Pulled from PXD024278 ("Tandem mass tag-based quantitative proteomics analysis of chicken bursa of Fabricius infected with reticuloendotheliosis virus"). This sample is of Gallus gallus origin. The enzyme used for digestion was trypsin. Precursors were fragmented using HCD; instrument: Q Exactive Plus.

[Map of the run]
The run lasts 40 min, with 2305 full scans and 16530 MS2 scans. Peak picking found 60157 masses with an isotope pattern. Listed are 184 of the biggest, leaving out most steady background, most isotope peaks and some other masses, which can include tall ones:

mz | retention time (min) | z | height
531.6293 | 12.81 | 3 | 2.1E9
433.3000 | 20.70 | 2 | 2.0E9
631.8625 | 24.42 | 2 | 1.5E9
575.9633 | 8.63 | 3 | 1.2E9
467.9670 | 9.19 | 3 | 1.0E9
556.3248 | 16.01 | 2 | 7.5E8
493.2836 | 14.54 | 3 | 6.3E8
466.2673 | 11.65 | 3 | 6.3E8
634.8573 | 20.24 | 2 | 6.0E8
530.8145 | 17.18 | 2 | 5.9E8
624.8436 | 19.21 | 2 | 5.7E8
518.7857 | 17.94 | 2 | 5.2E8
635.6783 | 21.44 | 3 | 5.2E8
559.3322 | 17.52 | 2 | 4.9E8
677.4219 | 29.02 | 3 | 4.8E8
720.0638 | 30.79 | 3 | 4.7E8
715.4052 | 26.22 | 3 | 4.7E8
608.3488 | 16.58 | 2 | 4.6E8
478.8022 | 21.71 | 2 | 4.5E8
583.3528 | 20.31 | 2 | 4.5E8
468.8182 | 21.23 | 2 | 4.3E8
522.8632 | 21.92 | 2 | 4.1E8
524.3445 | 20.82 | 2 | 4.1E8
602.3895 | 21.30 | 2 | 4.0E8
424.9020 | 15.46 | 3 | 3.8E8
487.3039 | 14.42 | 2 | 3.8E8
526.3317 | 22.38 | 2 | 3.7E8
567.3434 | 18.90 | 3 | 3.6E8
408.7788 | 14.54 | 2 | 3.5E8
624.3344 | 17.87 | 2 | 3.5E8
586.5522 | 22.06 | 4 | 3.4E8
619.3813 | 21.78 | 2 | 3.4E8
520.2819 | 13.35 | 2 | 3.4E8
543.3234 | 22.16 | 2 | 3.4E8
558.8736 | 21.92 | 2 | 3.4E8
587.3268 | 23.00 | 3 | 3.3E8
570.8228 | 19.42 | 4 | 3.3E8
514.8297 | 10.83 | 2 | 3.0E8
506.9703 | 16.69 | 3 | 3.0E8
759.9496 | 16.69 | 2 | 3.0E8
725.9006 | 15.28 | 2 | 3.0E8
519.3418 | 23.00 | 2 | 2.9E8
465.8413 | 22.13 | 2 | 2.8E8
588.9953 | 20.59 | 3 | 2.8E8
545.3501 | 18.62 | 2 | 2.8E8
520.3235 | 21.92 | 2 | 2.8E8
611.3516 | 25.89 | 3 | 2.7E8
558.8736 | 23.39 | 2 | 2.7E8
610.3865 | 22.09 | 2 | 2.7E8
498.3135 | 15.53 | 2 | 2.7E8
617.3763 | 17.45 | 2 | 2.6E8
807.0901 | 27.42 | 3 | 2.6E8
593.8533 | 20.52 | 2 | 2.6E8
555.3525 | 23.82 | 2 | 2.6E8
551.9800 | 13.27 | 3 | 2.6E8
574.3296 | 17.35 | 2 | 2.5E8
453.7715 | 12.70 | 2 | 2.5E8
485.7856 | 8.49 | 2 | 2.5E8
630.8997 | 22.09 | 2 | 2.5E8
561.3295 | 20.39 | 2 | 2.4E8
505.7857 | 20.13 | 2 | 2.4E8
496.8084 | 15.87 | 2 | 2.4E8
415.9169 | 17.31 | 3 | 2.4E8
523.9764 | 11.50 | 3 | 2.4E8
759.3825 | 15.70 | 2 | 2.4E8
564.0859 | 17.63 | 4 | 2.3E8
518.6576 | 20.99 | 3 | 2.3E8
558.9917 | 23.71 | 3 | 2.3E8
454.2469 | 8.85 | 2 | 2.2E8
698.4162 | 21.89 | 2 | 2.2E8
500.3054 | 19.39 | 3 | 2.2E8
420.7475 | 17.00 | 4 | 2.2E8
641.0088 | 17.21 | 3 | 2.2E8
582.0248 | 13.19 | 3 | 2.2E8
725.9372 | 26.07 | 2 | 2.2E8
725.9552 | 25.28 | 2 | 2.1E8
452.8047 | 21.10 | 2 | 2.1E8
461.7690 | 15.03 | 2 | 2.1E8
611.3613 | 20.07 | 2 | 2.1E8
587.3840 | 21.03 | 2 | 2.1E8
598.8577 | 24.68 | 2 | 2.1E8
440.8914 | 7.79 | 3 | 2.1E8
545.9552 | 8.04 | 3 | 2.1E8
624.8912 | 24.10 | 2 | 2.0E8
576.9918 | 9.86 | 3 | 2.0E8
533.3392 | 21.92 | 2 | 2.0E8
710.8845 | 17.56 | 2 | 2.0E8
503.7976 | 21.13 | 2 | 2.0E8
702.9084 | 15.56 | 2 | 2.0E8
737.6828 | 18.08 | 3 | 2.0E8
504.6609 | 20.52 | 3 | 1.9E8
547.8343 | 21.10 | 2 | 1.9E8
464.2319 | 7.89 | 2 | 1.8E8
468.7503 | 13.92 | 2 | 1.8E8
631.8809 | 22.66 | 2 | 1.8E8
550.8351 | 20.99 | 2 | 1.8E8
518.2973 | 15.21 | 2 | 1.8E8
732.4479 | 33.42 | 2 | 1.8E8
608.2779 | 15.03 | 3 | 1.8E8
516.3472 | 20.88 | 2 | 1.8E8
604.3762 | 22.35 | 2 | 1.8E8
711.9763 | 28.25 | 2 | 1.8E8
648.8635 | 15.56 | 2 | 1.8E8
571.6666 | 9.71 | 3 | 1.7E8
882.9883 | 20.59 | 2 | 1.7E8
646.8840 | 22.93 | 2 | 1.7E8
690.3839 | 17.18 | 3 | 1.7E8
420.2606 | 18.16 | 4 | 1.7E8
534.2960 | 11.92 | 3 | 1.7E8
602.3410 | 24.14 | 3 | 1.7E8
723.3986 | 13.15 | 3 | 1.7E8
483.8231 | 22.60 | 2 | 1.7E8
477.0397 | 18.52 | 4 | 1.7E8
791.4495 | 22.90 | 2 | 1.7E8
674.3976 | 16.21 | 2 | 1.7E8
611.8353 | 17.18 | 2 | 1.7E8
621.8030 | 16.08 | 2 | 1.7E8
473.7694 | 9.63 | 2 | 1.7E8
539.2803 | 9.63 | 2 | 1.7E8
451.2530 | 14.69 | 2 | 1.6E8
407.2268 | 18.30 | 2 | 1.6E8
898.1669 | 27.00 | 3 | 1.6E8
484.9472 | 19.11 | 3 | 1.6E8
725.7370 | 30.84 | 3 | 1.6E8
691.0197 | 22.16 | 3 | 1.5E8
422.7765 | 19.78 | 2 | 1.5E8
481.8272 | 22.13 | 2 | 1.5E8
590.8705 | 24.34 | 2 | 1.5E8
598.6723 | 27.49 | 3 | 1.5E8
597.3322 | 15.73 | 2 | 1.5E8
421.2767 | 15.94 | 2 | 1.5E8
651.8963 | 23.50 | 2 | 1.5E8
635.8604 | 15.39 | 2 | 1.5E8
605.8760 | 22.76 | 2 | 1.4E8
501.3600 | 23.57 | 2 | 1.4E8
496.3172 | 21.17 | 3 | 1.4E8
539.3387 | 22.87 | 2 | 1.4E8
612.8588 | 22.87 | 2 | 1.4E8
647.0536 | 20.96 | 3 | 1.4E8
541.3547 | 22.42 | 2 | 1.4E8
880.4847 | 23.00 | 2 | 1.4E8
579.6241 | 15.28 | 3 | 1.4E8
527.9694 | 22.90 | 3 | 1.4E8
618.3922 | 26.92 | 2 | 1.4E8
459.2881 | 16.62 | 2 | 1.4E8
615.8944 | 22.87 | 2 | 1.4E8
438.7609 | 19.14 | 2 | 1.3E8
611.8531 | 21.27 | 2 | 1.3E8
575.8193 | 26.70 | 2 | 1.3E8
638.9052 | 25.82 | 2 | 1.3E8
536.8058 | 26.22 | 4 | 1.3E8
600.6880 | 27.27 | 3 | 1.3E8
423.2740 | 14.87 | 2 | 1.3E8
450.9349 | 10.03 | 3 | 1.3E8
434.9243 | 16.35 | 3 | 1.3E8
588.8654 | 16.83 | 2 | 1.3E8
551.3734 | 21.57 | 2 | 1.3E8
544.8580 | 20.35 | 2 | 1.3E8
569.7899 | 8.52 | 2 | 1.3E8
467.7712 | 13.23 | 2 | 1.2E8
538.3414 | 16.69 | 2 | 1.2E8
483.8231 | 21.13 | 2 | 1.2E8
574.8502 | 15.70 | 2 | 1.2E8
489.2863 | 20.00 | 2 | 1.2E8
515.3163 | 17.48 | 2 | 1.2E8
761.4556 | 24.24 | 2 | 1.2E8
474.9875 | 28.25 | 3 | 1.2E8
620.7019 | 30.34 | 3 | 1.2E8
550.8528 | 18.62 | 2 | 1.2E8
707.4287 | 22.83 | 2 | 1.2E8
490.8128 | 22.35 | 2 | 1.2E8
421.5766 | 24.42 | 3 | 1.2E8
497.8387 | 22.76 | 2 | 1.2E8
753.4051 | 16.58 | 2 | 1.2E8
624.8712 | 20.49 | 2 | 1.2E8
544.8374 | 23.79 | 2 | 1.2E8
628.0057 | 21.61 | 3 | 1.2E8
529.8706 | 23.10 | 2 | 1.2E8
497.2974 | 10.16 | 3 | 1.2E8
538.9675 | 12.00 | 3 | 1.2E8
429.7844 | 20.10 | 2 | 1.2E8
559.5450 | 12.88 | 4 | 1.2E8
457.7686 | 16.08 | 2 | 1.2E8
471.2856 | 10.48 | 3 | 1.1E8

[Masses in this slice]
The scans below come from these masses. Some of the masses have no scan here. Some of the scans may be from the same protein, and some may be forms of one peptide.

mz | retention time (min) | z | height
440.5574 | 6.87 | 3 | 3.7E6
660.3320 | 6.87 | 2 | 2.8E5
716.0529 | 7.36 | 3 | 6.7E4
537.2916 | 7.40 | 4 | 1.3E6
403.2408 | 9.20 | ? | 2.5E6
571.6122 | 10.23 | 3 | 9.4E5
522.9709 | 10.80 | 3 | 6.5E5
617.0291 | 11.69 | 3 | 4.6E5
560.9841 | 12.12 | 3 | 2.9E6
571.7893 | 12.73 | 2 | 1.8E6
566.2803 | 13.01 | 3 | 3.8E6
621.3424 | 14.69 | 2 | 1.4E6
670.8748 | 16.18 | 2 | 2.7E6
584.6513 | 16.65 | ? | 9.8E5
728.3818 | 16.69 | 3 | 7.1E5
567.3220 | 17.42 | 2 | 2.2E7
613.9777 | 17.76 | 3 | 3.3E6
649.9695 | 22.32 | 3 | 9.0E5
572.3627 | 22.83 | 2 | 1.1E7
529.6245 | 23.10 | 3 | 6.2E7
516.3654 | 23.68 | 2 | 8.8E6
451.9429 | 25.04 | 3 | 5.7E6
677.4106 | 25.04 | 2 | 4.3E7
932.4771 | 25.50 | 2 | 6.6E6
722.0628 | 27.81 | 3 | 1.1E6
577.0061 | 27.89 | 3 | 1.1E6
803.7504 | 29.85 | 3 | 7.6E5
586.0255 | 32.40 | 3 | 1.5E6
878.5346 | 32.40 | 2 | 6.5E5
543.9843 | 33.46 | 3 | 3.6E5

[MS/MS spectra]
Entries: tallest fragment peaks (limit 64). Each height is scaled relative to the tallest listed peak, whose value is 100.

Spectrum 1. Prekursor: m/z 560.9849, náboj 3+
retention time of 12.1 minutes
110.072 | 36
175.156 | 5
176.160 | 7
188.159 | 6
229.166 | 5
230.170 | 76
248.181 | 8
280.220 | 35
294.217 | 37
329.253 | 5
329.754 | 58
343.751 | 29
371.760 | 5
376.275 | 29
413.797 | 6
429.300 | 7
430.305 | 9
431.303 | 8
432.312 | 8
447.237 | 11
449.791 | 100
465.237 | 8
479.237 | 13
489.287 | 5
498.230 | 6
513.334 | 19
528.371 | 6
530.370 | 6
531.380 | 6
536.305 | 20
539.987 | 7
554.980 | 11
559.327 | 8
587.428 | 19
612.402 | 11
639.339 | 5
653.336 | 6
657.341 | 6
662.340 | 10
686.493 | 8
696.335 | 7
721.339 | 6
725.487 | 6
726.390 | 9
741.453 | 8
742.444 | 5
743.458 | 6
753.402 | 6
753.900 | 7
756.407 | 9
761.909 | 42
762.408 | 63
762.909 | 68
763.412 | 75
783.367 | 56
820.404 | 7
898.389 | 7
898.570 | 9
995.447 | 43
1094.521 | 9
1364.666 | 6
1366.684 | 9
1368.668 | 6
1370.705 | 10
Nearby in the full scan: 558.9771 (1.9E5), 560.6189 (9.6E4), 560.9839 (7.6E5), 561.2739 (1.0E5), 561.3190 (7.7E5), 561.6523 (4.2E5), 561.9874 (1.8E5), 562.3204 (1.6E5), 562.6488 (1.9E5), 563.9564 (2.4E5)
Ranking:
1) [TMT6plex]-K[TMT6plex]VPDSC[Carbamidomethyl]C[Carbamidomethyl]K[TMT6plex]	0.99
Source protein: Tetraspanin (CD151, A0A8V0ZKN6)
What each peak is:
* 376.275 = y1+
* 536.305 = y2+
* 696.335 = y3+
* 783.367 = y4+
* 898.389 = y5+
* 995.447 = y6+
* 498.230 = y6++
* 1094.521 = y7+
* 587.428 = b1+
* 294.217 = b1++
* 686.493 = b2+
* 343.751 = b2++
* 898.570 = b4+
* 449.791 = b4++
* 653.336 = b7++
* 554.980 = parent-H2O+++
* 230.170 = cleaved tag

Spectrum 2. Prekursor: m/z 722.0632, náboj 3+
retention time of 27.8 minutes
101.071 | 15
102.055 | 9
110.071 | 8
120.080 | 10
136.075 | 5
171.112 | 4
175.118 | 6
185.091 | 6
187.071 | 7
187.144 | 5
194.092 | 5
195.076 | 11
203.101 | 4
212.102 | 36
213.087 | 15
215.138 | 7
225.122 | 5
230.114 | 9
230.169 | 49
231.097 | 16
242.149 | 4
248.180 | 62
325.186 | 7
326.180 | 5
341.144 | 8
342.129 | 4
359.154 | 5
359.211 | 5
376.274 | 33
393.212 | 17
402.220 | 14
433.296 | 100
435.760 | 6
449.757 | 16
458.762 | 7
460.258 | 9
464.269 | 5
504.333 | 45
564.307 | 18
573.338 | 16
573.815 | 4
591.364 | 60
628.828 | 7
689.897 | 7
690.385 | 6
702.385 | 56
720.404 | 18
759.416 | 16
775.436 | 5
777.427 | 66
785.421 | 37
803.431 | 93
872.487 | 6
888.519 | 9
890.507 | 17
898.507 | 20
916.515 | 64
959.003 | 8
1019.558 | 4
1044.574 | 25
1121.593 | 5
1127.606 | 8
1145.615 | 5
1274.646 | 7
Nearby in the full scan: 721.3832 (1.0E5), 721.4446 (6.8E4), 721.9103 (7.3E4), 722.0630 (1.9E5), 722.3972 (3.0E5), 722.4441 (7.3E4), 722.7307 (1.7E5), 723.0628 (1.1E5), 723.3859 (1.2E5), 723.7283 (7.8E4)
Ranking:
1) [TMT6plex]-ETLETIQTELGESAGK[TMT6plex]	0.99
Source protein: GRIP and coiled-coil domain containing 2 (GCC2, A0A8V0YKB0)
What each peak is:
* 376.274 = y1+
* 433.296 = y2+
* 504.333 = y3+
* 591.364 = y4+
* 720.404 = y5+
* 777.427 = y6+
* 890.507 = y7+
* 1019.558 = y8+
* 359.211 = b1+
* 460.258 = b2+
* 573.338 = b3+
* 702.385 = b4+
* 803.431 = b5+
* 916.515 = b6+
* 1044.574 = b7+
* 1145.615 = b8+
* 759.416 = y6-H2O+
* 785.421 = b5-H2O+
* 898.507 = b6-H2O+
* 1127.606 = b8-H2O+
* 775.436 = a5+
* 888.519 = a6+
* 171.112 = internal LG
* 187.071 = internal GE
* 187.144 = internal TL-CO
* 203.101 = internal ET-CO
* 212.102 = internal QT-H2O
* 213.087 = internal ET-H2O
* 215.138 = internal TL
* 230.114 = internal QT
* 231.097 = internal ET
* 242.149 = internal IQ
* 341.144 = internal QTE-H2O
* 359.154 = internal QTE
* 101.071 = imm. Q
* 102.055 = imm. E
* 230.169 = cleaved tag

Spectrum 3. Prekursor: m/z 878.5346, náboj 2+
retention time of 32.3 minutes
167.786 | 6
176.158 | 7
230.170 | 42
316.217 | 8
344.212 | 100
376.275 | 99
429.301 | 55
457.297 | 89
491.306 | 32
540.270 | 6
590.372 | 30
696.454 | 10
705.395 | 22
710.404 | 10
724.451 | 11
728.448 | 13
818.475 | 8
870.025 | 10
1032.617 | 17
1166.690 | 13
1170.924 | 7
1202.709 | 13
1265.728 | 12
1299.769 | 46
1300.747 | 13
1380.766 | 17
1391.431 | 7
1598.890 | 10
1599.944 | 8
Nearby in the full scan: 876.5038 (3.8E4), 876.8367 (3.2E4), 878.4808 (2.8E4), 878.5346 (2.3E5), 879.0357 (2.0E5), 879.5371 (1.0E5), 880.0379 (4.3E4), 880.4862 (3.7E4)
Ranking:
1) [TMT6plex]-NIPGITLLDVN[Deamidated]K[TMT6plex]	0.99
Source protein: Ribosomal protein L4 (RPL4, A0A8V0Z4U8)
What each peak is:
* 376.275 = y1+
* 491.306 = y2+
* 590.372 = y3+
* 705.395 = y4+
* 818.475 = y5+
* 1032.617 = y7+
* 1202.709 = y9+
* 1299.769 = y10+
* 344.212 = b1+
* 457.297 = b2+
* 724.451 = b5+
* 1166.690 = b9+
* 1380.766 = b11+
* 316.217 = a1+
* 429.301 = a2+
* 696.454 = a5+
* 870.025 = parent-NH3++
* 230.170 = cleaved tag

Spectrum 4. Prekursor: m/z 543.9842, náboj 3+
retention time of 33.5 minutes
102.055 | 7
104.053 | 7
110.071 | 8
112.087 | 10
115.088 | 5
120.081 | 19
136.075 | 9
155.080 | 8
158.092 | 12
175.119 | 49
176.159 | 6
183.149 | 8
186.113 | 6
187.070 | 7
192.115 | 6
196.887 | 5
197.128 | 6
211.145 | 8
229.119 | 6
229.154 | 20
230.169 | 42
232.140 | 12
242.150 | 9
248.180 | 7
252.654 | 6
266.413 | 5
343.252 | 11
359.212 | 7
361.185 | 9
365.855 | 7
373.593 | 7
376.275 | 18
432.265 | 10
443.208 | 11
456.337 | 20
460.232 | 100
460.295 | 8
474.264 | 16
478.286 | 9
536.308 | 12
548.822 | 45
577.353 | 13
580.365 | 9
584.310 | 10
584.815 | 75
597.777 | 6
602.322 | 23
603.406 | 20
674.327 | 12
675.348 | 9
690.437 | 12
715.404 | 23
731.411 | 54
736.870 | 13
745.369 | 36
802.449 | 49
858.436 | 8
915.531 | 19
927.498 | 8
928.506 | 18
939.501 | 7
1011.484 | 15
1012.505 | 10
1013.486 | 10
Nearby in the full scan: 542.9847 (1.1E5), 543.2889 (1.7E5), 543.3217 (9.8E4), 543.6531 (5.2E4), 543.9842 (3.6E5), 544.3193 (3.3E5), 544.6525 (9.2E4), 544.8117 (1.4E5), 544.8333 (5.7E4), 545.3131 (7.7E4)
Ranking:
1) [TMT6plex]-TTLADALLQLEGR	0.99
Source protein: ATP binding cassette subfamily A member 9 (ABCA9, A0A8V1AM50)
What each peak is:
* 175.119 = y1+
* 232.140 = y2+
* 361.185 = y3+
* 474.264 = y4+
* 602.322 = y5+
* 715.404 = y6+
* 432.265 = b2+
* 731.411 = b5+
* 802.449 = b6+
* 915.531 = b7+
* 158.092 = y1-NH3+
* 584.310 = y5-H2O+
* 102.055 = imm. E
* 112.087 = imm. R-NH3
* 230.169 = cleaved tag

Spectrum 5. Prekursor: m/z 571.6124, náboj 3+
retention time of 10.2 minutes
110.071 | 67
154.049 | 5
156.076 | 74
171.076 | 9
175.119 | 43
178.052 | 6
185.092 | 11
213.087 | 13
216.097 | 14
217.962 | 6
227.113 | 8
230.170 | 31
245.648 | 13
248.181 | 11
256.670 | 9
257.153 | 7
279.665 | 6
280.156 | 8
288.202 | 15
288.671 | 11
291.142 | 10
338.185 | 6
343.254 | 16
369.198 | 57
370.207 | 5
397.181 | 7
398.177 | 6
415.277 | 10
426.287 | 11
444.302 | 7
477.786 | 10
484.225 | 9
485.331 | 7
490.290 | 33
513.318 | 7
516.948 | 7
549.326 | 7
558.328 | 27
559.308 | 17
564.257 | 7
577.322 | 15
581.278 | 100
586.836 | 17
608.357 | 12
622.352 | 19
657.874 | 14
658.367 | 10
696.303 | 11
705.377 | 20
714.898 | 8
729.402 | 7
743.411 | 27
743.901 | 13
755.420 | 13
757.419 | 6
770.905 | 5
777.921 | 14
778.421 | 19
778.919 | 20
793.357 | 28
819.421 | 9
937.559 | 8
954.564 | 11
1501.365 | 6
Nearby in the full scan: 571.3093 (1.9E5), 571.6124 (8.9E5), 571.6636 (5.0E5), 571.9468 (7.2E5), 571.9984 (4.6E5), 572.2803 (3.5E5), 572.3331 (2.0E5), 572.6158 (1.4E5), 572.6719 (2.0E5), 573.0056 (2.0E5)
Ranking:
1) [TMT6plex]-LM[Oxidation]SQNTPDPDGHR	0.99
Source protein: 3-hydroxyacyl-CoA dehydrogenase type-2 (HSD17B10, A0A8V0X2T8)
What each peak is:
* 175.119 = y1+
* 369.198 = y3+
* 484.225 = y4+
* 581.278 = y5+
* 291.142 = y5++
* 696.303 = y6+
* 793.357 = y7+
* 397.181 = y7++
* 343.254 = b1+
* 490.290 = b2+
* 577.322 = b3+
* 705.377 = b4+
* 819.421 = b5+
* 559.308 = b3-H2O+
* 755.420 = b5-CH4SO+
* 549.326 = a3+
* 185.092 = internal PD-CO
* 213.087 = internal PD
* 216.097 = internal SQ
* 110.071 = imm. H
* 230.170 = cleaved tag

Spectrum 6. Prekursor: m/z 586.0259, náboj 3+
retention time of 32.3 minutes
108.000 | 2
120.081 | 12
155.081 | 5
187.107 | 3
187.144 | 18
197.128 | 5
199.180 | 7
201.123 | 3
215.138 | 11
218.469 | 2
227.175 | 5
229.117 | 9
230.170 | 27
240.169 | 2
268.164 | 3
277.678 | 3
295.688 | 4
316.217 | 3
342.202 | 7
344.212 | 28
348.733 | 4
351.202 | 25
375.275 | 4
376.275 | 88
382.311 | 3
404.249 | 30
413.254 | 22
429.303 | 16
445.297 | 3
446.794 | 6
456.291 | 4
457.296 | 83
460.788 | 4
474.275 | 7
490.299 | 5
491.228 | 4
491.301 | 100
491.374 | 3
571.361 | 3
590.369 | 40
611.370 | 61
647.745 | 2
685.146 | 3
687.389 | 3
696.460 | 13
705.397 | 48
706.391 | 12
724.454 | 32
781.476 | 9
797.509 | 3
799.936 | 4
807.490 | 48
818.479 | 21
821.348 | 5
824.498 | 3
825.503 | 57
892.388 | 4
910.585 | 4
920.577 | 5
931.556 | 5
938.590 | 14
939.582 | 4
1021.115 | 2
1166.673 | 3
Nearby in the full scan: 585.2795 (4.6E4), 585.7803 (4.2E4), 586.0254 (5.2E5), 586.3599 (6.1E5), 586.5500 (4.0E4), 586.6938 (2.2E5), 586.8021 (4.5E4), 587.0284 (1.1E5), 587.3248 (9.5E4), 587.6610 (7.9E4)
Same neutral mass as scan 3, at another charge and at about the same time. Shared peaks include scan 3's b1+, b2+, b5+, y1+, y2+, y3+, y4+ and y5+.
Ranking:
1) [TMT6plex]-NIPGITLLDVN[Deamidated]K[TMT6plex]	0.99
Source protein: Ribosomal protein L4 (RPL4, A0A8V0Z4U8)
What each peak is:
* 376.275 = y1+
* 491.301 = y2+
* 590.369 = y3+
* 295.688 = y3++
* 705.397 = y4+
* 818.479 = y5+
* 931.556 = y6+
* 344.212 = b1+
* 457.296 = b2+
* 611.370 = b4+
* 724.454 = b5+
* 825.503 = b6+
* 938.590 = b7+
* 474.275 = y2-NH3+
* 687.389 = y4-H2O+
* 807.490 = b6-H2O+
* 920.577 = b7-H2O+
* 316.217 = a1+
* 429.303 = a2+
* 696.460 = a5+
* 797.509 = a6+
* 910.585 = a7+
* 155.081 = internal PG
* 187.144 = internal IT-CO
* 197.128 = internal IT-H2O
* 199.180 = internal LL-CO
* 201.123 = internal LD-CO
* 215.138 = internal IT
* 227.175 = internal LL
* 229.117 = internal LD
* 268.164 = internal IPG
* 342.202 = internal LLD
* 230.170 = cleaved tag

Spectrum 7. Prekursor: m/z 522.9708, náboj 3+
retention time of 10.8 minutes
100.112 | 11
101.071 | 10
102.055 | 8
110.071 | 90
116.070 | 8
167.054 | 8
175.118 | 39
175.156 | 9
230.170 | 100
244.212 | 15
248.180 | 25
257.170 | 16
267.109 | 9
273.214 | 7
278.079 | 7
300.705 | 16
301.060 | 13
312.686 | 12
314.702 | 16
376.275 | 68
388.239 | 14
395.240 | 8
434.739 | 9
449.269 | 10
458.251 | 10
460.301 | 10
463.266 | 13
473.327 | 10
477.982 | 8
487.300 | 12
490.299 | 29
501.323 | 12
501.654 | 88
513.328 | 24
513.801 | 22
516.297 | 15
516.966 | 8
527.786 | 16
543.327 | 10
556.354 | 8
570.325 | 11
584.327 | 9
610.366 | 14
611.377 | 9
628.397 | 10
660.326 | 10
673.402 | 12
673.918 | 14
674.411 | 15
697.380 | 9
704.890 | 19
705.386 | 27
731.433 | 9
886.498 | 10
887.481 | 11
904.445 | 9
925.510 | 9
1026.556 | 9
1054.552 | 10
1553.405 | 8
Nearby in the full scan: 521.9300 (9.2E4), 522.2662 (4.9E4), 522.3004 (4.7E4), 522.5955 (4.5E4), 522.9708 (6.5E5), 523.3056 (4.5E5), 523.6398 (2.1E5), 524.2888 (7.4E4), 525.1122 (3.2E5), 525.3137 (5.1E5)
Ranking:
1) [TMT6plex]-RLEAPEEHK[TMT6plex]	0.95
Source protein: Eukaryotic translation initiation factor 3 subunit J (EIF3J, Q5ZKA4)
What each peak is:
* 376.275 = y1+
* 513.328 = y2+
* 257.170 = y2++
* 434.739 = y5++
* 628.397 = b3+
* 314.702 = b3++
* 463.266 = b6++
* 527.786 = b7++
* 312.686 = y3-H2O++
* 611.377 = b3-NH3+
* 516.966 = parent-H2O+++
* 102.055 = imm. E
* 110.071 = imm. H
* 230.170 = cleaved tag

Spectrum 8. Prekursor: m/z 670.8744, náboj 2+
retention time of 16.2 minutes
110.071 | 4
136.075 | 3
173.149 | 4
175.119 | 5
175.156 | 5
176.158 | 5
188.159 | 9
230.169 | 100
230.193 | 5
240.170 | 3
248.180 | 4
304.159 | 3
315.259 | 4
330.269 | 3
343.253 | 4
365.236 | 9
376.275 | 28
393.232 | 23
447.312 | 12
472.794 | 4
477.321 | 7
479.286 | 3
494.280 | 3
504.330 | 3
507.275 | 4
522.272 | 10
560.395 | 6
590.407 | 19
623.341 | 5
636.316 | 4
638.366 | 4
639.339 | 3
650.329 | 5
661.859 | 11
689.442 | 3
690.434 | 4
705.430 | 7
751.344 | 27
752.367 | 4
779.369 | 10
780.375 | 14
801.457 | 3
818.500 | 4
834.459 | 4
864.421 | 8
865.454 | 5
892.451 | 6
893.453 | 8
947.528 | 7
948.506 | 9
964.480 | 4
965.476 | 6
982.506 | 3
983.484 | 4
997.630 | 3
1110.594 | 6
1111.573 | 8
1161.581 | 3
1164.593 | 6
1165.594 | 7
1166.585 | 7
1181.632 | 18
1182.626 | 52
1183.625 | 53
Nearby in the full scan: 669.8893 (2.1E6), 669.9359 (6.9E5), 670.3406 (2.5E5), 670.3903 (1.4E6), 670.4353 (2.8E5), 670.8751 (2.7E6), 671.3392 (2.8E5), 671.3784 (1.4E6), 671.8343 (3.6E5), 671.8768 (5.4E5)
Ranking:
1) [TMT6plex]-YNEDLTK[TMT6plex]	0.99
Source protein: GRIP and coiled-coil domain containing 2 (GCC2, A0A8V0YKB0)
What each peak is:
* 376.275 = y1+
* 477.321 = y2+
* 590.407 = y3+
* 705.430 = y4+
* 948.506 = y6+
* 393.232 = b1+
* 507.275 = b2+
* 636.316 = b3+
* 751.344 = b4+
* 864.421 = b5+
* 965.476 = b6+
* 365.236 = a1+
* 479.286 = a2+
* 136.075 = imm. Y
* 230.169 = cleaved tag

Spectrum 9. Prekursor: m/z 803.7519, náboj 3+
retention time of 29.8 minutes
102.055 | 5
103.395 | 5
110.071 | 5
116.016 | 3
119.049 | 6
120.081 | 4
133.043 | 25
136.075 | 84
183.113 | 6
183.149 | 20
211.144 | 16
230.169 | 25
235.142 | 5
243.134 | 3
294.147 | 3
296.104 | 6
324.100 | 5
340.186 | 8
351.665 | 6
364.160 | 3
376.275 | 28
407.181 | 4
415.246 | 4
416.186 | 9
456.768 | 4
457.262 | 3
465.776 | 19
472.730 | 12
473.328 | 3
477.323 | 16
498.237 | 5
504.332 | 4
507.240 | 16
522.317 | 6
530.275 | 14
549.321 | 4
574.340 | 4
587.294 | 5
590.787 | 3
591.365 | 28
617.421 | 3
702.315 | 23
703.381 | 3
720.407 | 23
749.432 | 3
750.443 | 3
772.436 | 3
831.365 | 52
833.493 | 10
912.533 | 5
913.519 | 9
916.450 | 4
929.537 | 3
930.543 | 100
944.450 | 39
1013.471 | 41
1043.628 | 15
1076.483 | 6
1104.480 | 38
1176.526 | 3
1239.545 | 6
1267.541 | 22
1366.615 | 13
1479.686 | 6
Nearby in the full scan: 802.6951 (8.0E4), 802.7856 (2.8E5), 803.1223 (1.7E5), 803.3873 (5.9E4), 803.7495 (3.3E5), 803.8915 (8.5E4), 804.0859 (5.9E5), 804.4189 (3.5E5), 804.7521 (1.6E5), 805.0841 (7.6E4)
Ranking:
1) [TMT6plex]-GQDGDELC[Carbamidomethyl]YVLPLENTK[TMT6plex]	0.99
Source protein: ATP binding cassette subfamily A member 9 (ABCA9, A0A8V1AM50)
What each peak is:
* 376.275 = y1+
* 477.323 = y2+
* 591.365 = y3+
* 720.407 = y4+
* 833.493 = y5+
* 930.543 = y6+
* 465.776 = y6++
* 1043.628 = y7+
* 522.317 = y7++
* 415.246 = b2+
* 530.275 = b3+
* 587.294 = b4+
* 831.365 = b6+
* 944.450 = b7+
* 1104.480 = b8+
* 1267.541 = b9+
* 1366.615 = b10+
* 1479.686 = b11+
* 574.340 = y3-NH3+
* 703.381 = y4-NH3+
* 912.533 = y6-H2O+
* 913.519 = y6-NH3+
* 456.768 = y6-H2O++
* 457.262 = y6-NH3++
* 916.450 = a7+
* 1076.483 = a8+
* 1239.545 = a9+
* 183.149 = internal LP-CO
* 211.144 = internal LP
* 243.134 = internal EL
* 296.104 = internal C[Carbamidomethyl]Y-CO
* 324.100 = internal C[Carbamidomethyl]Y
* 340.186 = internal PLE
* 102.055 = imm. E
* 133.043 = imm. C(cam)
* 136.075 = imm. Y
* 230.169 = cleaved tag

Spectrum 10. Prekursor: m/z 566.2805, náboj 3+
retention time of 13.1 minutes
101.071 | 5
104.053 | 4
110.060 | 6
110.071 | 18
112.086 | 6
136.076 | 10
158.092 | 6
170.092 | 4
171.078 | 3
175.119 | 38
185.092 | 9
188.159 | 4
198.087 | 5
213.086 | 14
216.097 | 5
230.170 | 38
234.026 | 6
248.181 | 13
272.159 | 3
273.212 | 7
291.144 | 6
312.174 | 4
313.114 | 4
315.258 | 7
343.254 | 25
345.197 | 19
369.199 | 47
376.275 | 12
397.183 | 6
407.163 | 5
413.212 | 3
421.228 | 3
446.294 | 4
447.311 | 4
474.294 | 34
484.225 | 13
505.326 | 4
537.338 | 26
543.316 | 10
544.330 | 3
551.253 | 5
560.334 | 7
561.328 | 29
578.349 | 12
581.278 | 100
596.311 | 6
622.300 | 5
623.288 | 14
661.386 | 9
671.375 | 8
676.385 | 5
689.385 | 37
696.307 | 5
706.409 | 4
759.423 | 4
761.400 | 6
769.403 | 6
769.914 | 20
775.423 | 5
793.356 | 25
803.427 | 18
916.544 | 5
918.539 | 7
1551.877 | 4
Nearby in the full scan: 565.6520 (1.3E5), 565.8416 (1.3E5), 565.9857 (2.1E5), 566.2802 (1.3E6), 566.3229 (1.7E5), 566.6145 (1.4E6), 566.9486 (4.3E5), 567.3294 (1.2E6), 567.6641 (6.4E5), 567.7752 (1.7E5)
Compared with scan 5, this peptide measures about 16.00 Da lighter. The peaks in common include that scan's y1+, y3+, y4+, y5+, y5++, y6+, y7+ and y7++. Shifted by that mass: scan 5's b2+ to 474.294, b3+ to 561.328, b4+ to 689.385, b5+ to 803.427.
Ranking:
1) [TMT6plex]-LMSQNTPDPDGHR	0.99
Source protein: 3-hydroxyacyl-CoA dehydrogenase type-2 (HSD17B10, A0A8V0X2T8)
What each peak is:
* 175.119 = y1+
* 312.174 = y2+
* 369.199 = y3+
* 484.225 = y4+
* 581.278 = y5+
* 291.144 = y5++
* 696.307 = y6+
* 793.356 = y7+
* 397.183 = y7++
* 343.254 = b1+
* 474.294 = b2+
* 561.328 = b3+
* 689.385 = b4+
* 803.427 = b5+
* 158.092 = y1-NH3+
* 543.316 = b3-H2O+
* 671.375 = b4-H2O+
* 315.258 = a1+
* 661.386 = a4+
* 185.092 = internal PD-CO
* 198.087 = internal SQ-H2O
* 213.086 = internal PD
* 216.097 = internal SQ
* 101.071 = imm. Q
* 104.053 = imm. M
* 110.071 = imm. H
* 112.086 = imm. R-NH3
* 230.170 = cleaved tag

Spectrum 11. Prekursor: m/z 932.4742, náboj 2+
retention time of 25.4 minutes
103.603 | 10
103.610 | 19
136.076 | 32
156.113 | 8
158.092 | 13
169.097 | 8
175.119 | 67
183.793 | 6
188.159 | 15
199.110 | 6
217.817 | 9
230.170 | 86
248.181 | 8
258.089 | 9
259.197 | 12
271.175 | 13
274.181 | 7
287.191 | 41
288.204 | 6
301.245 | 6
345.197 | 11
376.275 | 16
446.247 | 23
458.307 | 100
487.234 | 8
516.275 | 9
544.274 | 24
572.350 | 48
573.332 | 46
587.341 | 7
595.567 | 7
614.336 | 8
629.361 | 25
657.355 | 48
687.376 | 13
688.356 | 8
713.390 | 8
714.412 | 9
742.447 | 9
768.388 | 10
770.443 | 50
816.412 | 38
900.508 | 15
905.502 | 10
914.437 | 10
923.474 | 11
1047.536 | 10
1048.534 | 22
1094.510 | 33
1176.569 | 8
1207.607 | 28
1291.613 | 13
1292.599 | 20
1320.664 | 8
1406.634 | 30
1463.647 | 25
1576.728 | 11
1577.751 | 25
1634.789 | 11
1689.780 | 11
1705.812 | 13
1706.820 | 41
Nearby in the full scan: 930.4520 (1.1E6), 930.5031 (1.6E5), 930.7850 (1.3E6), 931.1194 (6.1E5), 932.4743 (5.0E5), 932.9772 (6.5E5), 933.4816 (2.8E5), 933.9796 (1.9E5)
Ranking:
1) [TMT6plex]-GPC[Carbamidomethyl]IIYN[Deamidated]EDNGIIR	0.75
2) [TMT6plex]-GPC[Carbamidomethyl]IIYNEDN[Deamidated]GIIR	0.25
Source protein: Ribosomal protein L4 (RPL4, A0A8V0Z4U8)
What each peak is, assuming the first:
* 175.119 = y1+
* 288.204 = y2+
* 458.307 = y4+
* 572.350 = y5+
* 687.376 = y6+
* 816.412 = y7+
* 1094.510 = y9+
* 1207.607 = y10+
* 1320.664 = y11+
* 1577.751 = y13+
* 287.191 = b1+
* 544.274 = b3+
* 657.355 = b4+
* 770.443 = b5+
* 1048.534 = b7+
* 1292.599 = b9+
* 1406.634 = b10+
* 1463.647 = b11+
* 1576.728 = b12+
* 158.092 = y1-NH3+
* 271.175 = y2-NH3+
* 259.197 = a1+
* 516.275 = a3+
* 629.361 = a4+
* 742.447 = a5+
* 923.474 = parent-H2O++
* 258.089 = internal PC[Carbamidomethyl]
* 136.076 = imm. Y
* 230.170 = cleaved tag

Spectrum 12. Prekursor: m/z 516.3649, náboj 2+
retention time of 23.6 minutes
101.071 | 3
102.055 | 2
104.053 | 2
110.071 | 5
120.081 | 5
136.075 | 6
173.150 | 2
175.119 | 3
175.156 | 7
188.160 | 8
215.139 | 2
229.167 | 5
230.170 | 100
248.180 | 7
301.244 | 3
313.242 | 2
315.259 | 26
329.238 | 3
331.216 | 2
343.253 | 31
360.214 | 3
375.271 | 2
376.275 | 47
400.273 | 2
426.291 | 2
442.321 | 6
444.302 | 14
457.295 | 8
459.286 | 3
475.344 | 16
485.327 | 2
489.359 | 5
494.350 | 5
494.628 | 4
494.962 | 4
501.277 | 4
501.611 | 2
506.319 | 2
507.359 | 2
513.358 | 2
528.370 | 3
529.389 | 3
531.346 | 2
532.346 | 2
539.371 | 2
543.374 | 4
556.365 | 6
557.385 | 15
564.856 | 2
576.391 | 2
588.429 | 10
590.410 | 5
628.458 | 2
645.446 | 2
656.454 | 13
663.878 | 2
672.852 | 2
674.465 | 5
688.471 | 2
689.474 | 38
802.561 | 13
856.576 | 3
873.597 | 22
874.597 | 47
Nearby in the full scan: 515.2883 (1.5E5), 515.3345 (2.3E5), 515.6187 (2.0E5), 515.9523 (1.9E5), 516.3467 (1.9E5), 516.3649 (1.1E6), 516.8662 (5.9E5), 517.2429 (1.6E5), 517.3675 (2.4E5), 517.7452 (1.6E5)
Ranking: no reliable match

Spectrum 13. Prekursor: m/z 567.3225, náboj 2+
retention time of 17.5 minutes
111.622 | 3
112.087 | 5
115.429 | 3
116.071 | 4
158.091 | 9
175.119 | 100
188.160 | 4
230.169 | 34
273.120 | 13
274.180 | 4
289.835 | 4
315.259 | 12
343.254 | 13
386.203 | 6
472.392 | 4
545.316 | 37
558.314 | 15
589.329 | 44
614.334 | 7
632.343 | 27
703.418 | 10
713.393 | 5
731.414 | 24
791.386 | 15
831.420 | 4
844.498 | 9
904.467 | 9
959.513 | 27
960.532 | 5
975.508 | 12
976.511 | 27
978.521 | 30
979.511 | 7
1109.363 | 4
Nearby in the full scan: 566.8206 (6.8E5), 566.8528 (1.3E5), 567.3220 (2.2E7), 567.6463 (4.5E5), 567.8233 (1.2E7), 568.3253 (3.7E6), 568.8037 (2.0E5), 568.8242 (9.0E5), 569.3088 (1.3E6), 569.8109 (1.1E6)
Ranking:
1) [TMT6plex]-LSDSVIDR	0.85
2) none of these	0.15
Source protein: Coiled-coil-helix-coiled-coil-helix domain containing 3 (CHCHD3, A0A8V0XGC0)
What each peak is:
* 175.119 = y1+
* 589.329 = y5+
* 791.386 = y7+
* 343.254 = b1+
* 545.316 = b3+
* 632.343 = b4+
* 731.414 = b5+
* 844.498 = b6+
* 959.513 = b7+
* 158.091 = y1-NH3+
* 273.120 = y2-NH3+
* 386.203 = y3-NH3+
* 614.334 = b4-H2O+
* 713.393 = b5-H2O+
* 315.259 = a1+
* 703.418 = a5+
* 558.314 = parent-H2O++
* 112.087 = imm. R-NH3
* 230.169 = cleaved tag

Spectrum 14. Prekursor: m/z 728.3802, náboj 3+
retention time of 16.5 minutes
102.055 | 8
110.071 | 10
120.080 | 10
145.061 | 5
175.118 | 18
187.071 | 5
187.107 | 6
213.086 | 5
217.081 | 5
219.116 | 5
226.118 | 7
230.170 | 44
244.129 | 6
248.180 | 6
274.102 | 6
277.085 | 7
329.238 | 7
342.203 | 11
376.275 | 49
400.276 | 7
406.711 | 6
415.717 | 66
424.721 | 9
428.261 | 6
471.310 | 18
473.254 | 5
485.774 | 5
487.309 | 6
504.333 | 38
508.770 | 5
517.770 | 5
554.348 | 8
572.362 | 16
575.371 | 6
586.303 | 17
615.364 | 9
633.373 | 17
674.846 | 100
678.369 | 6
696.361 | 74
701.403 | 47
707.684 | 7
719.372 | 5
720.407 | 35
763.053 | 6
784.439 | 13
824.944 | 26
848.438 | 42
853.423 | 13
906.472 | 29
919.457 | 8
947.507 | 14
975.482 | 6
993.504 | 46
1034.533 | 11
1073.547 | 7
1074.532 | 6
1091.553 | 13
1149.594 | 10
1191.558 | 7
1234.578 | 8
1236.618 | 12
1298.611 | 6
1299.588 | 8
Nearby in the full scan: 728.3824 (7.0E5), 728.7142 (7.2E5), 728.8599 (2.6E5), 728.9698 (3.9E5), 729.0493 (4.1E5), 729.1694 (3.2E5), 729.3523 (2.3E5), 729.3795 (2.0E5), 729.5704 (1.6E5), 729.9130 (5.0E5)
Ranking:
1) [TMT6plex]-VAATEM[Oxidation]VSGVSGESEQK[TMT6plex]	0.99
Source protein: Nuclear valosin-containing protein-like (NVL, A0A8V0YYD7)
What each peak is:
* 376.275 = y1+
* 504.333 = y2+
* 633.373 = y3+
* 720.407 = y4+
* 906.472 = y6+
* 993.504 = y7+
* 1149.594 = y9+
* 1236.618 = y10+
* 329.238 = b1+
* 400.276 = b2+
* 471.310 = b3+
* 572.362 = b4+
* 701.403 = b5+
* 848.438 = b6+
* 947.507 = b7+
* 1034.533 = b8+
* 1091.553 = b9+
* 487.309 = y2-NH3+
* 615.364 = y3-H2O+
* 554.348 = b4-H2O+
* 784.439 = b6-CH4SO+
* 1073.547 = b9-H2O+
* 145.061 = internal SG
* 187.071 = internal GE
* 187.107 = internal VS
* 217.081 = internal ES
* 226.118 = internal AAT-H2O
* 244.129 = internal AAT
* 274.102 = internal SGE
* 277.085 = internal EM[Oxidation]
* 102.055 = imm. E
* 230.170 = cleaved tag

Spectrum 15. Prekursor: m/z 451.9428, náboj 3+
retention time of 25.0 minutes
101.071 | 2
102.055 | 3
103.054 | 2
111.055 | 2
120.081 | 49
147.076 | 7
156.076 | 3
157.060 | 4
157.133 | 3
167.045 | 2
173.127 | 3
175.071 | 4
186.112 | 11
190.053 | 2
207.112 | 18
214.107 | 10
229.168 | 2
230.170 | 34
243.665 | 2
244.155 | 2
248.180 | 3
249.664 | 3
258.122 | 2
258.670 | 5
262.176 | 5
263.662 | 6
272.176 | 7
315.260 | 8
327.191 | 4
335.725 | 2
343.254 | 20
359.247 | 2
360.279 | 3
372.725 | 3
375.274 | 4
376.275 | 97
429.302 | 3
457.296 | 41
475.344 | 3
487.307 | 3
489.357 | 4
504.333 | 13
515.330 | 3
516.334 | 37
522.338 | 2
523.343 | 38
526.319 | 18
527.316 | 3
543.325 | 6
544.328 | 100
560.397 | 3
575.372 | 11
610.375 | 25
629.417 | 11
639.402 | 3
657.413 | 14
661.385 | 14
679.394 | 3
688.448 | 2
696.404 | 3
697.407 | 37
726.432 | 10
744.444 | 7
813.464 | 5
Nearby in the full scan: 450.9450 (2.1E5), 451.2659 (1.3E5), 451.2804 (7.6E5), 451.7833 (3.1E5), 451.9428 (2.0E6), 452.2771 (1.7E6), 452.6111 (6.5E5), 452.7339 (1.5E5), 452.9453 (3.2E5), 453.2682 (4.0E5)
Ranking:
1) [TMT6plex]-INSLSSFK[TMT6plex]	0.99
Source protein: Collagen alpha-2(VI) chain (COL6A2, P15988)
What each peak is:
* 376.275 = y1+
* 523.343 = y2+
* 262.176 = y2++
* 610.375 = y3+
* 697.407 = y4+
* 343.254 = b1+
* 457.296 = b2+
* 544.328 = b3+
* 657.413 = b4+
* 744.444 = b5+
* 359.247 = y1-NH3+
* 679.394 = y4-H2O+
* 526.319 = b3-H2O+
* 639.402 = b4-H2O+
* 726.432 = b5-H2O+
* 813.464 = b6-H2O+
* 315.260 = a1+
* 429.302 = a2+
* 516.334 = a3+
* 629.417 = a4+
* 147.076 = internal SS-CO
* 157.060 = internal SS-H2O
* 175.071 = internal SS
* 120.081 = imm. F
* 230.170 = cleaved tag

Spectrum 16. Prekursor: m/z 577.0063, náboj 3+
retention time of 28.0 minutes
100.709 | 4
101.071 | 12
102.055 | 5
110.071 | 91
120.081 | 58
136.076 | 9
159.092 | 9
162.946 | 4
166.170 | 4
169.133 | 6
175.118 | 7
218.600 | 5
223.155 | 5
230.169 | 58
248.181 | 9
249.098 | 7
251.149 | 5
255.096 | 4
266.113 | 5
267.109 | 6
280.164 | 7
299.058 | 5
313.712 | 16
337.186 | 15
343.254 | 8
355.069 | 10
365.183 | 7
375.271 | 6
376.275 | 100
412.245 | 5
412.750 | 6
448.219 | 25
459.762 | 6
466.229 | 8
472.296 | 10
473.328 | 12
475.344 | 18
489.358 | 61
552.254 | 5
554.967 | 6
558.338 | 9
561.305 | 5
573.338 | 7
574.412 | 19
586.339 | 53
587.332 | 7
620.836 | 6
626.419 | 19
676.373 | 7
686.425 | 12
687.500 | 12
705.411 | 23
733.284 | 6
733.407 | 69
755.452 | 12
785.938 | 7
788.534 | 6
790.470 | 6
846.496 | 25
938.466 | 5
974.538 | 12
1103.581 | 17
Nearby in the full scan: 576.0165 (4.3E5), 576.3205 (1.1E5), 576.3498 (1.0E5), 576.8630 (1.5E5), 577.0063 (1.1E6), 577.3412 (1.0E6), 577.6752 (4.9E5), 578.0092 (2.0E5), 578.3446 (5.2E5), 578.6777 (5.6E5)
Ranking:
1) [TMT6plex]-LENFIQEHLK[TMT6plex]	0.99
Source protein: Tetraspanin (CD151, A0A8V0ZKN6)
What each peak is:
* 376.275 = y1+
* 489.358 = y2+
* 626.419 = y3+
* 313.712 = y3++
* 755.452 = y4+
* 343.254 = b1+
* 472.296 = b2+
* 586.339 = b3+
* 733.407 = b4+
* 846.496 = b5+
* 974.538 = b6+
* 1103.581 = b7+
* 620.836 = b8++
* 558.338 = a3+
* 705.411 = a4+
* 223.155 = internal HL-CO
* 249.098 = internal EH-H2O
* 251.149 = internal HL
* 267.109 = internal EH
* 101.071 = imm. Q
* 102.055 = imm. E
* 110.071 = imm. H
* 120.081 = imm. F
* 230.169 = cleaved tag

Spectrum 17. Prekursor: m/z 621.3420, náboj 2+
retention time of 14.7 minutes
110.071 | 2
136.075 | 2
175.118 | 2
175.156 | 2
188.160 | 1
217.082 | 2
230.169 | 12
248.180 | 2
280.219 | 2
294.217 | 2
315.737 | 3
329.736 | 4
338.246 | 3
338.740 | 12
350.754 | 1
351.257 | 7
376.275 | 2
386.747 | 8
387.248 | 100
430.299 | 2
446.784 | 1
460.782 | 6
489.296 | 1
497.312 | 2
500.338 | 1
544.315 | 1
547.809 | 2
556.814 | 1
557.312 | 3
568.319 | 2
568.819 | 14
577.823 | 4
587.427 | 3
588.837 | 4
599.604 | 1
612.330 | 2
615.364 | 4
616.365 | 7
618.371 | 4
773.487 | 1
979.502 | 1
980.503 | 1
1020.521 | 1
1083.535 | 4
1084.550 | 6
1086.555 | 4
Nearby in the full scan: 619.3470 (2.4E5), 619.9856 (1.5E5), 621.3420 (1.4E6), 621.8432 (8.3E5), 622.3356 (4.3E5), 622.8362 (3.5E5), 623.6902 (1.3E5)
Ranking: not identified

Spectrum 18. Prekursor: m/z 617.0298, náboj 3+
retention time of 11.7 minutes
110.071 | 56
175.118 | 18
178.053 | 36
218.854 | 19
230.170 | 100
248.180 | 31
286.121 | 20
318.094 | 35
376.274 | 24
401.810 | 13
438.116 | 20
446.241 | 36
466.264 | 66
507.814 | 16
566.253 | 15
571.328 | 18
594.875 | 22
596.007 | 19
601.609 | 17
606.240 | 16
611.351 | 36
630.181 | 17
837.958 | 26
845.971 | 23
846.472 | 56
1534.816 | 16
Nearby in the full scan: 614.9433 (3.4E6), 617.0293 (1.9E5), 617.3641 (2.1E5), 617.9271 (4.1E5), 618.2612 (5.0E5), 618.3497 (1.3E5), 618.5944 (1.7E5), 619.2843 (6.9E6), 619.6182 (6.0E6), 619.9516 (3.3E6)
Ranking: unknown

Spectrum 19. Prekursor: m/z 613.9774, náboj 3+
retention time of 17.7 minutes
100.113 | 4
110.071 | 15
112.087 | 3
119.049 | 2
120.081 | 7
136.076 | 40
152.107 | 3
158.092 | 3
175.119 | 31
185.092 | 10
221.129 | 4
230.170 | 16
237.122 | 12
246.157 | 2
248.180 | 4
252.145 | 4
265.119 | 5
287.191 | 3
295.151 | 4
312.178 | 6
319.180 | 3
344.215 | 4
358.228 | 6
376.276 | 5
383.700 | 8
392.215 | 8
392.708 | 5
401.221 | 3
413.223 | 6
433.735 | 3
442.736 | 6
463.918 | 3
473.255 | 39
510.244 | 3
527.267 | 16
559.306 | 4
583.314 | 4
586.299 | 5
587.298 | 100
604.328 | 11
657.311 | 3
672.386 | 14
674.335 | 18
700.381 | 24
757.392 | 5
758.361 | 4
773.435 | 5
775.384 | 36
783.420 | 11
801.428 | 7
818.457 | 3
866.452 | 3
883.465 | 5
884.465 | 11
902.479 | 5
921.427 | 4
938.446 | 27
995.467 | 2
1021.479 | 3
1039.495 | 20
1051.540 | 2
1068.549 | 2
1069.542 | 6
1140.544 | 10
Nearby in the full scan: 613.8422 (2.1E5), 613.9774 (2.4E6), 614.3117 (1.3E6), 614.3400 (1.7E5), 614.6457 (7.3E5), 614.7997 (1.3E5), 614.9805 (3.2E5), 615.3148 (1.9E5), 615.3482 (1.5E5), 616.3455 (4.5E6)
Ranking:
1) [TMT6plex]-GADNLTTYTFNTHR	0.99
Source protein: Centromere protein V (CENPV, A0A8V1AF07)
What each peak is:
* 175.119 = y1+
* 312.178 = y2+
* 413.223 = y3+
* 527.267 = y4+
* 674.335 = y5+
* 775.384 = y6+
* 938.446 = y7+
* 1039.495 = y8+
* 1140.544 = y9+
* 287.191 = b1+
* 358.228 = b2+
* 473.255 = b3+
* 587.298 = b4+
* 700.381 = b5+
* 801.428 = b6+
* 902.479 = b7+
* 158.092 = y1-NH3+
* 295.151 = y2-NH3+
* 510.244 = y4-NH3+
* 657.311 = y5-NH3+
* 758.361 = y6-NH3+
* 921.427 = y7-NH3+
* 1021.479 = y8-H2O+
* 783.420 = b6-H2O+
* 884.465 = b7-H2O+
* 559.306 = a4+
* 672.386 = a5+
* 773.435 = a6+
* 237.122 = internal TY-CO
* 265.119 = internal TY
* 110.071 = imm. H
* 112.087 = imm. R-NH3
* 120.081 = imm. F
* 136.076 = imm. Y
* 230.170 = cleaved tag

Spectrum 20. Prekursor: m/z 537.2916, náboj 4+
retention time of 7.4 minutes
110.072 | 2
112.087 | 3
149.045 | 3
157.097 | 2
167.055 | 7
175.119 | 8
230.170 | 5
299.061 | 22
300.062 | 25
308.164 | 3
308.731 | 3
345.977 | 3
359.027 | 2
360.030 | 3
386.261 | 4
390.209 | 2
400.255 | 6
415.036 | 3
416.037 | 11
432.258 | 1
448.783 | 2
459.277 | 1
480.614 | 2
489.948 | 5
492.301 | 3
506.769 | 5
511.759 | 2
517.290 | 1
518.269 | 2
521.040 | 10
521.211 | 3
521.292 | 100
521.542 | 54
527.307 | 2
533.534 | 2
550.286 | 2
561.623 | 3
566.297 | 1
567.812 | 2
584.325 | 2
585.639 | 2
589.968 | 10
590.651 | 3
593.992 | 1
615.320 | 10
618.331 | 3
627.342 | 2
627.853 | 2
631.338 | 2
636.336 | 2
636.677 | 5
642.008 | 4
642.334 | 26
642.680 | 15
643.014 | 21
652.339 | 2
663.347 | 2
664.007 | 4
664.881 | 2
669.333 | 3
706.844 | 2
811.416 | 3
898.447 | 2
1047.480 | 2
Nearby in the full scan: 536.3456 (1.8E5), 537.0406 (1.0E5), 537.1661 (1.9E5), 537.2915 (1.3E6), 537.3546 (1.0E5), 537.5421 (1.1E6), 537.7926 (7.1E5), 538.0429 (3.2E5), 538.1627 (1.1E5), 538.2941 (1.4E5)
Ranking:
1) [TMT6plex]-M[Oxidation]K[TMT6plex]EPSSPSGRPQSQR	0.99
Source protein: Coiled-coil-helix-coiled-coil-helix domain containing 3 (CHCHD3, A0A8V0XGC0)
What each peak is:
* 175.119 = y1+
* 390.209 = y3+
* 518.269 = y4+
* 615.320 = y5+
* 308.164 = y5++
* 506.769 = y9++
* 550.286 = y10++
* 642.334 = y12++
* 706.844 = y13++
* 590.651 = y14+++
* 432.258 = b3++
* 567.812 = b6++
* 811.416 = y7-NH3+
* 898.447 = y8-NH3+
* 521.292 = parent-CH4SO++++
* 112.087 = imm. R-NH3
* 230.170 = cleaved tag
* 521.542 = parent-CH4SO++++ isotope

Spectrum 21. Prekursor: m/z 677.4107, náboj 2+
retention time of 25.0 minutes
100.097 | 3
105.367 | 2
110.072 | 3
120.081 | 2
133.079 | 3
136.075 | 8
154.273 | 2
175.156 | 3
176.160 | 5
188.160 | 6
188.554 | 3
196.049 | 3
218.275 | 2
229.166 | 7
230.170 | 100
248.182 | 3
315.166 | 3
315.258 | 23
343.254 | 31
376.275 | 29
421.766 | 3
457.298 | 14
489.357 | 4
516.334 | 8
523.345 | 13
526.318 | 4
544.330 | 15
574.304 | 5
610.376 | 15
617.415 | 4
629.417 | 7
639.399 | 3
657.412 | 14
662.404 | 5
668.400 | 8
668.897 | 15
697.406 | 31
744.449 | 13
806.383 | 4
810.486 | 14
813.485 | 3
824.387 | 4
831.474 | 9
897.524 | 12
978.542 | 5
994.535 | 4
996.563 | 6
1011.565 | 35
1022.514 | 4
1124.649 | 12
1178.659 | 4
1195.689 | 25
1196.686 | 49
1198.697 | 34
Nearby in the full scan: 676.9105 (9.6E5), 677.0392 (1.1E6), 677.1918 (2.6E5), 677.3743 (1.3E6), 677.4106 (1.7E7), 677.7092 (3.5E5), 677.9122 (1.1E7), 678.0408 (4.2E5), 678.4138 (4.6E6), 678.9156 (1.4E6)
The same neutral mass as scan 15, in a different charge state and at about the same time. The peaks in common include that scan's b2+, b3+, b4+, b5+, y1+, y2+, y3+ and y4+.
Ranking:
1) [TMT6plex]-INSLSSFK[TMT6plex]	0.99
Source protein: Collagen alpha-2(VI) chain (COL6A2, P15988)
What each peak is:
* 376.275 = y1+
* 523.345 = y2+
* 610.376 = y3+
* 697.406 = y4+
* 810.486 = y5+
* 897.524 = y6+
* 1011.565 = y7+
* 343.254 = b1+
* 457.298 = b2+
* 544.330 = b3+
* 657.412 = b4+
* 744.449 = b5+
* 831.474 = b6+
* 978.542 = b7+
* 994.535 = y7-NH3+
* 526.318 = b3-H2O+
* 639.399 = b4-H2O+
* 315.258 = a1+
* 516.334 = a3+
* 629.417 = a4+
* 668.400 = parent-H2O++
* 668.897 = parent-NH3++
* 315.166 = internal NSL
* 120.081 = imm. F
* 230.170 = cleaved tag

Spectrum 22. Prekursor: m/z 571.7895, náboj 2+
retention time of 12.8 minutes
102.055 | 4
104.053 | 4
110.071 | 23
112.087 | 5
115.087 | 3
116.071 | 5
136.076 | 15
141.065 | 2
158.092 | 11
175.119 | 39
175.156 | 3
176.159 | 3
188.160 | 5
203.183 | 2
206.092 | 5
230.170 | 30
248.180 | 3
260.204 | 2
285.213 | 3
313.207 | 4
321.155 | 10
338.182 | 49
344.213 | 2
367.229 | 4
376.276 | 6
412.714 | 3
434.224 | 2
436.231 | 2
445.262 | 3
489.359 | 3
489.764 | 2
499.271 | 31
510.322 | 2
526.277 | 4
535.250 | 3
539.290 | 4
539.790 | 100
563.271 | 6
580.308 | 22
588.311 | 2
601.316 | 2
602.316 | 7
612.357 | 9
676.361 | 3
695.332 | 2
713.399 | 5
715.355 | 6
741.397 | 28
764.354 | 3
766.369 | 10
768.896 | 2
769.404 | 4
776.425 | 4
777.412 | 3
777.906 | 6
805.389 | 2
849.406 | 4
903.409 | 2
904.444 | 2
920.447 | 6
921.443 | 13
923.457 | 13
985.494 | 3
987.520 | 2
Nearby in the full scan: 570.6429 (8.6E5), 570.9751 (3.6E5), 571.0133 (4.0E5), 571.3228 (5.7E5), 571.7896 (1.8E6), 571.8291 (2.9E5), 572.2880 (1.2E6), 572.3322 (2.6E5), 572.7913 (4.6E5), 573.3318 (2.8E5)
Ranking:
1) [TMT6plex]-M[Oxidation]ADIEYR	0.99
Source protein: Activator 1 subunit 5 (RFC5, A0A8V0X773)
What each peak is:
* 175.119 = y1+
* 338.182 = y2+
* 580.308 = y4+
* 695.332 = y5+
* 766.369 = y6+
* 563.271 = b3+
* 676.361 = b4+
* 805.389 = b5+
* 158.092 = y1-NH3+
* 321.155 = y2-NH3+
* 499.271 = b3-CH4SO+
* 612.357 = b4-CH4SO+
* 741.397 = b5-CH4SO+
* 539.790 = parent-CH4SO++
* 102.055 = imm. E
* 104.053 = imm. M
* 112.087 = imm. R-NH3
* 136.076 = imm. Y
* 230.170 = cleaved tag

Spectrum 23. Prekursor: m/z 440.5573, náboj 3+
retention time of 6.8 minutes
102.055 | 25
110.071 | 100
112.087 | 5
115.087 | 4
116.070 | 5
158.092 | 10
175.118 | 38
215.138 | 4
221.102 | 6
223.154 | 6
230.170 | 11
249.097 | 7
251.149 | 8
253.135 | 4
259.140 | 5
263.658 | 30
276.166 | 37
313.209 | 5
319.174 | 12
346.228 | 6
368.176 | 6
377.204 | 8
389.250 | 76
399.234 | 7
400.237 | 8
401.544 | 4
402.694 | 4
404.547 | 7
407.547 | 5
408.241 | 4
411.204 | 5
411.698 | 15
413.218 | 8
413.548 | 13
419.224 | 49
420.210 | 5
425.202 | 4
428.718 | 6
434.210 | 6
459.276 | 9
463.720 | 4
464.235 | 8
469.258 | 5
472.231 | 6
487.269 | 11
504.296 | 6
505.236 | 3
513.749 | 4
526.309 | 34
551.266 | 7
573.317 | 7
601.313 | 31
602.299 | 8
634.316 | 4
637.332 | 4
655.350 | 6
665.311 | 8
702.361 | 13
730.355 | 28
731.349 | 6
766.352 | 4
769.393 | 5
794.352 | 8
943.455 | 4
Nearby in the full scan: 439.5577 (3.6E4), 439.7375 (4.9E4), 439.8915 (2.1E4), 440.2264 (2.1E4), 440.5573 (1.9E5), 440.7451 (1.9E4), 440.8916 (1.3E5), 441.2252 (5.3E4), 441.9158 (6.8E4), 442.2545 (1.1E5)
Ranking:
1) [TMT6plex]-M[Oxidation]SSNEHLTR	0.99
Source protein: Coiled-coil-helix-coiled-coil-helix domain containing 3 (CHCHD3, A0A8V0XGC0)
What each peak is:
* 175.118 = y1+
* 276.166 = y2+
* 389.250 = y3+
* 526.309 = y4+
* 263.658 = y4++
* 655.350 = y5+
* 769.393 = y6+
* 428.718 = y7++
* 943.455 = y8+
* 472.231 = y8++
* 377.204 = b1+
* 464.235 = b2+
* 551.266 = b3+
* 665.311 = b4+
* 794.352 = b5+
* 158.092 = y1-NH3+
* 259.140 = y2-NH3+
* 319.174 = y5-H2O++
* 463.720 = y8-NH3++
* 400.237 = b2-CH4SO+
* 487.269 = b3-CH4SO+
* 601.313 = b4-CH4SO+
* 730.355 = b5-CH4SO+
* 513.749 = b7-H2O++
* 419.224 = parent-CH4SO+++
* 215.138 = internal LT
* 223.154 = internal HL-CO
* 251.149 = internal HL
* 102.055 = imm. E
* 110.071 = imm. H
* 112.087 = imm. R-NH3
* 230.170 = cleaved tag

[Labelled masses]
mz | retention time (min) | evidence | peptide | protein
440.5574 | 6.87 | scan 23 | [TMT6plex]-M[Oxidation]SSNEHLTR | CHCHD3
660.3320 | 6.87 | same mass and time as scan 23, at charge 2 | [TMT6plex]-M[Oxidation]SSNEHLTR | CHCHD3
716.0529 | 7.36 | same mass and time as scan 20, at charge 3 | [TMT6plex]-M[Oxidation]K[TMT6plex]EPSSPSGRPQSQR | CHCHD3
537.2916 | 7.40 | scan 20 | [TMT6plex]-M[Oxidation]K[TMT6plex]EPSSPSGRPQSQR | CHCHD3
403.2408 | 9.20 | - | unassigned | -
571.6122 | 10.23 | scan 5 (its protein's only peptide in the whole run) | [TMT6plex]-LM[Oxidation]SQNTPDPDGHR | HSD17B10 (rests on one peptide)
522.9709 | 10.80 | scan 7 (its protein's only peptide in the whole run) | [TMT6plex]-RLEAPEEHK[TMT6plex] | EIF3J (rests on one peptide)
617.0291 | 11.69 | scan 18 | unassigned | -
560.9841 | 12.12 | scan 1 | [TMT6plex]-K[TMT6plex]VPDSC[Carbamidomethyl]C[Carbamidomethyl]K[TMT6plex] | CD151
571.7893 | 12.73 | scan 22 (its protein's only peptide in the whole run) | [TMT6plex]-M[Oxidation]ADIEYR | RFC5 (rests on one peptide)
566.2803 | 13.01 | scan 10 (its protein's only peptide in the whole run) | [TMT6plex]-LMSQNTPDPDGHR | HSD17B10 (rests on one peptide)
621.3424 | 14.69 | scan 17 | unassigned | -
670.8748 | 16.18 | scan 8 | [TMT6plex]-YNEDLTK[TMT6plex] | GCC2
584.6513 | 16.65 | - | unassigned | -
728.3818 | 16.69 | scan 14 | [TMT6plex]-VAATEM[Oxidation]VSGVSGESEQK[TMT6plex] | NVL
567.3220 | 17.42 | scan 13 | [TMT6plex]-LSDSVIDR | CHCHD3
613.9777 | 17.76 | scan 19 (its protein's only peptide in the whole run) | [TMT6plex]-GADNLTTYTFNTHR | CENPV (rests on one peptide)
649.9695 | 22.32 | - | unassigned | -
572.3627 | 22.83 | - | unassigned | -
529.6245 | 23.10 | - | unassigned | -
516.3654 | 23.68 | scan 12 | unassigned | -
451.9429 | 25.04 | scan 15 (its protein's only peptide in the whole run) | [TMT6plex]-INSLSSFK[TMT6plex] | COL6A2 (rests on one peptide)
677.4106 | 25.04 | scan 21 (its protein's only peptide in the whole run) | [TMT6plex]-INSLSSFK[TMT6plex] | COL6A2 (rests on one peptide)
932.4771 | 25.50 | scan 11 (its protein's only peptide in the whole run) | [TMT6plex]-GPC[Carbamidomethyl]IIYN[Deamidated]EDNGIIR (site uncertain) | RPL4 (rests on one peptide)
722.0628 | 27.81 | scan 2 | [TMT6plex]-ETLETIQTELGESAGK[TMT6plex] | GCC2
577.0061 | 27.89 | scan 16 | [TMT6plex]-LENFIQEHLK[TMT6plex] | CD151
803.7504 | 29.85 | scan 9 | [TMT6plex]-GQDGDELC[Carbamidomethyl]YVLPLENTK[TMT6plex] | ABCA9
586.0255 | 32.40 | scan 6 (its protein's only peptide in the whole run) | [TMT6plex]-NIPGITLLDVN[Deamidated]K[TMT6plex] | RPL4 (rests on one peptide)
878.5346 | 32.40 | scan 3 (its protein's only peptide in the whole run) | [TMT6plex]-NIPGITLLDVN[Deamidated]K[TMT6plex] | RPL4 (rests on one peptide)
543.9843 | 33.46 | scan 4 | [TMT6plex]-TTLADALLQLEGR | ABCA9

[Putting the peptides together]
- Scans 1 and 16: 2 peptides of Tetraspanin (CD151, A0A8V0ZKN6). These scans cover residues 186-193 and 218-227 of its 259 residues.
- Scans 2 and 8: 2 peptides of GRIP and coiled-coil domain containing 2 (GCC2, A0A8V0YKB0). These scans cover residues 147-153 and 493-508 of its 1720 residues.
- Scans 3, 6 and 11: 2 peptides of Ribosomal protein L4 (RPL4, A0A8V0Z4U8). These scans cover residues 207-220 and 224-235 of its 422 residues.
- Scans 4 and 9: 2 peptides of ATP binding cassette subfamily A member 9 (ABCA9, A0A8V1AM50). These scans cover residues 741-757 and 782-794 of its 1599 residues.
- Scans 13, 20 and 23: 3 peptides of Coiled-coil-helix-coiled-coil-helix domain containing 3 (CHCHD3, A0A8V0XGC0). These scans cover residues 28-50 and 105-113 of its 246 residues.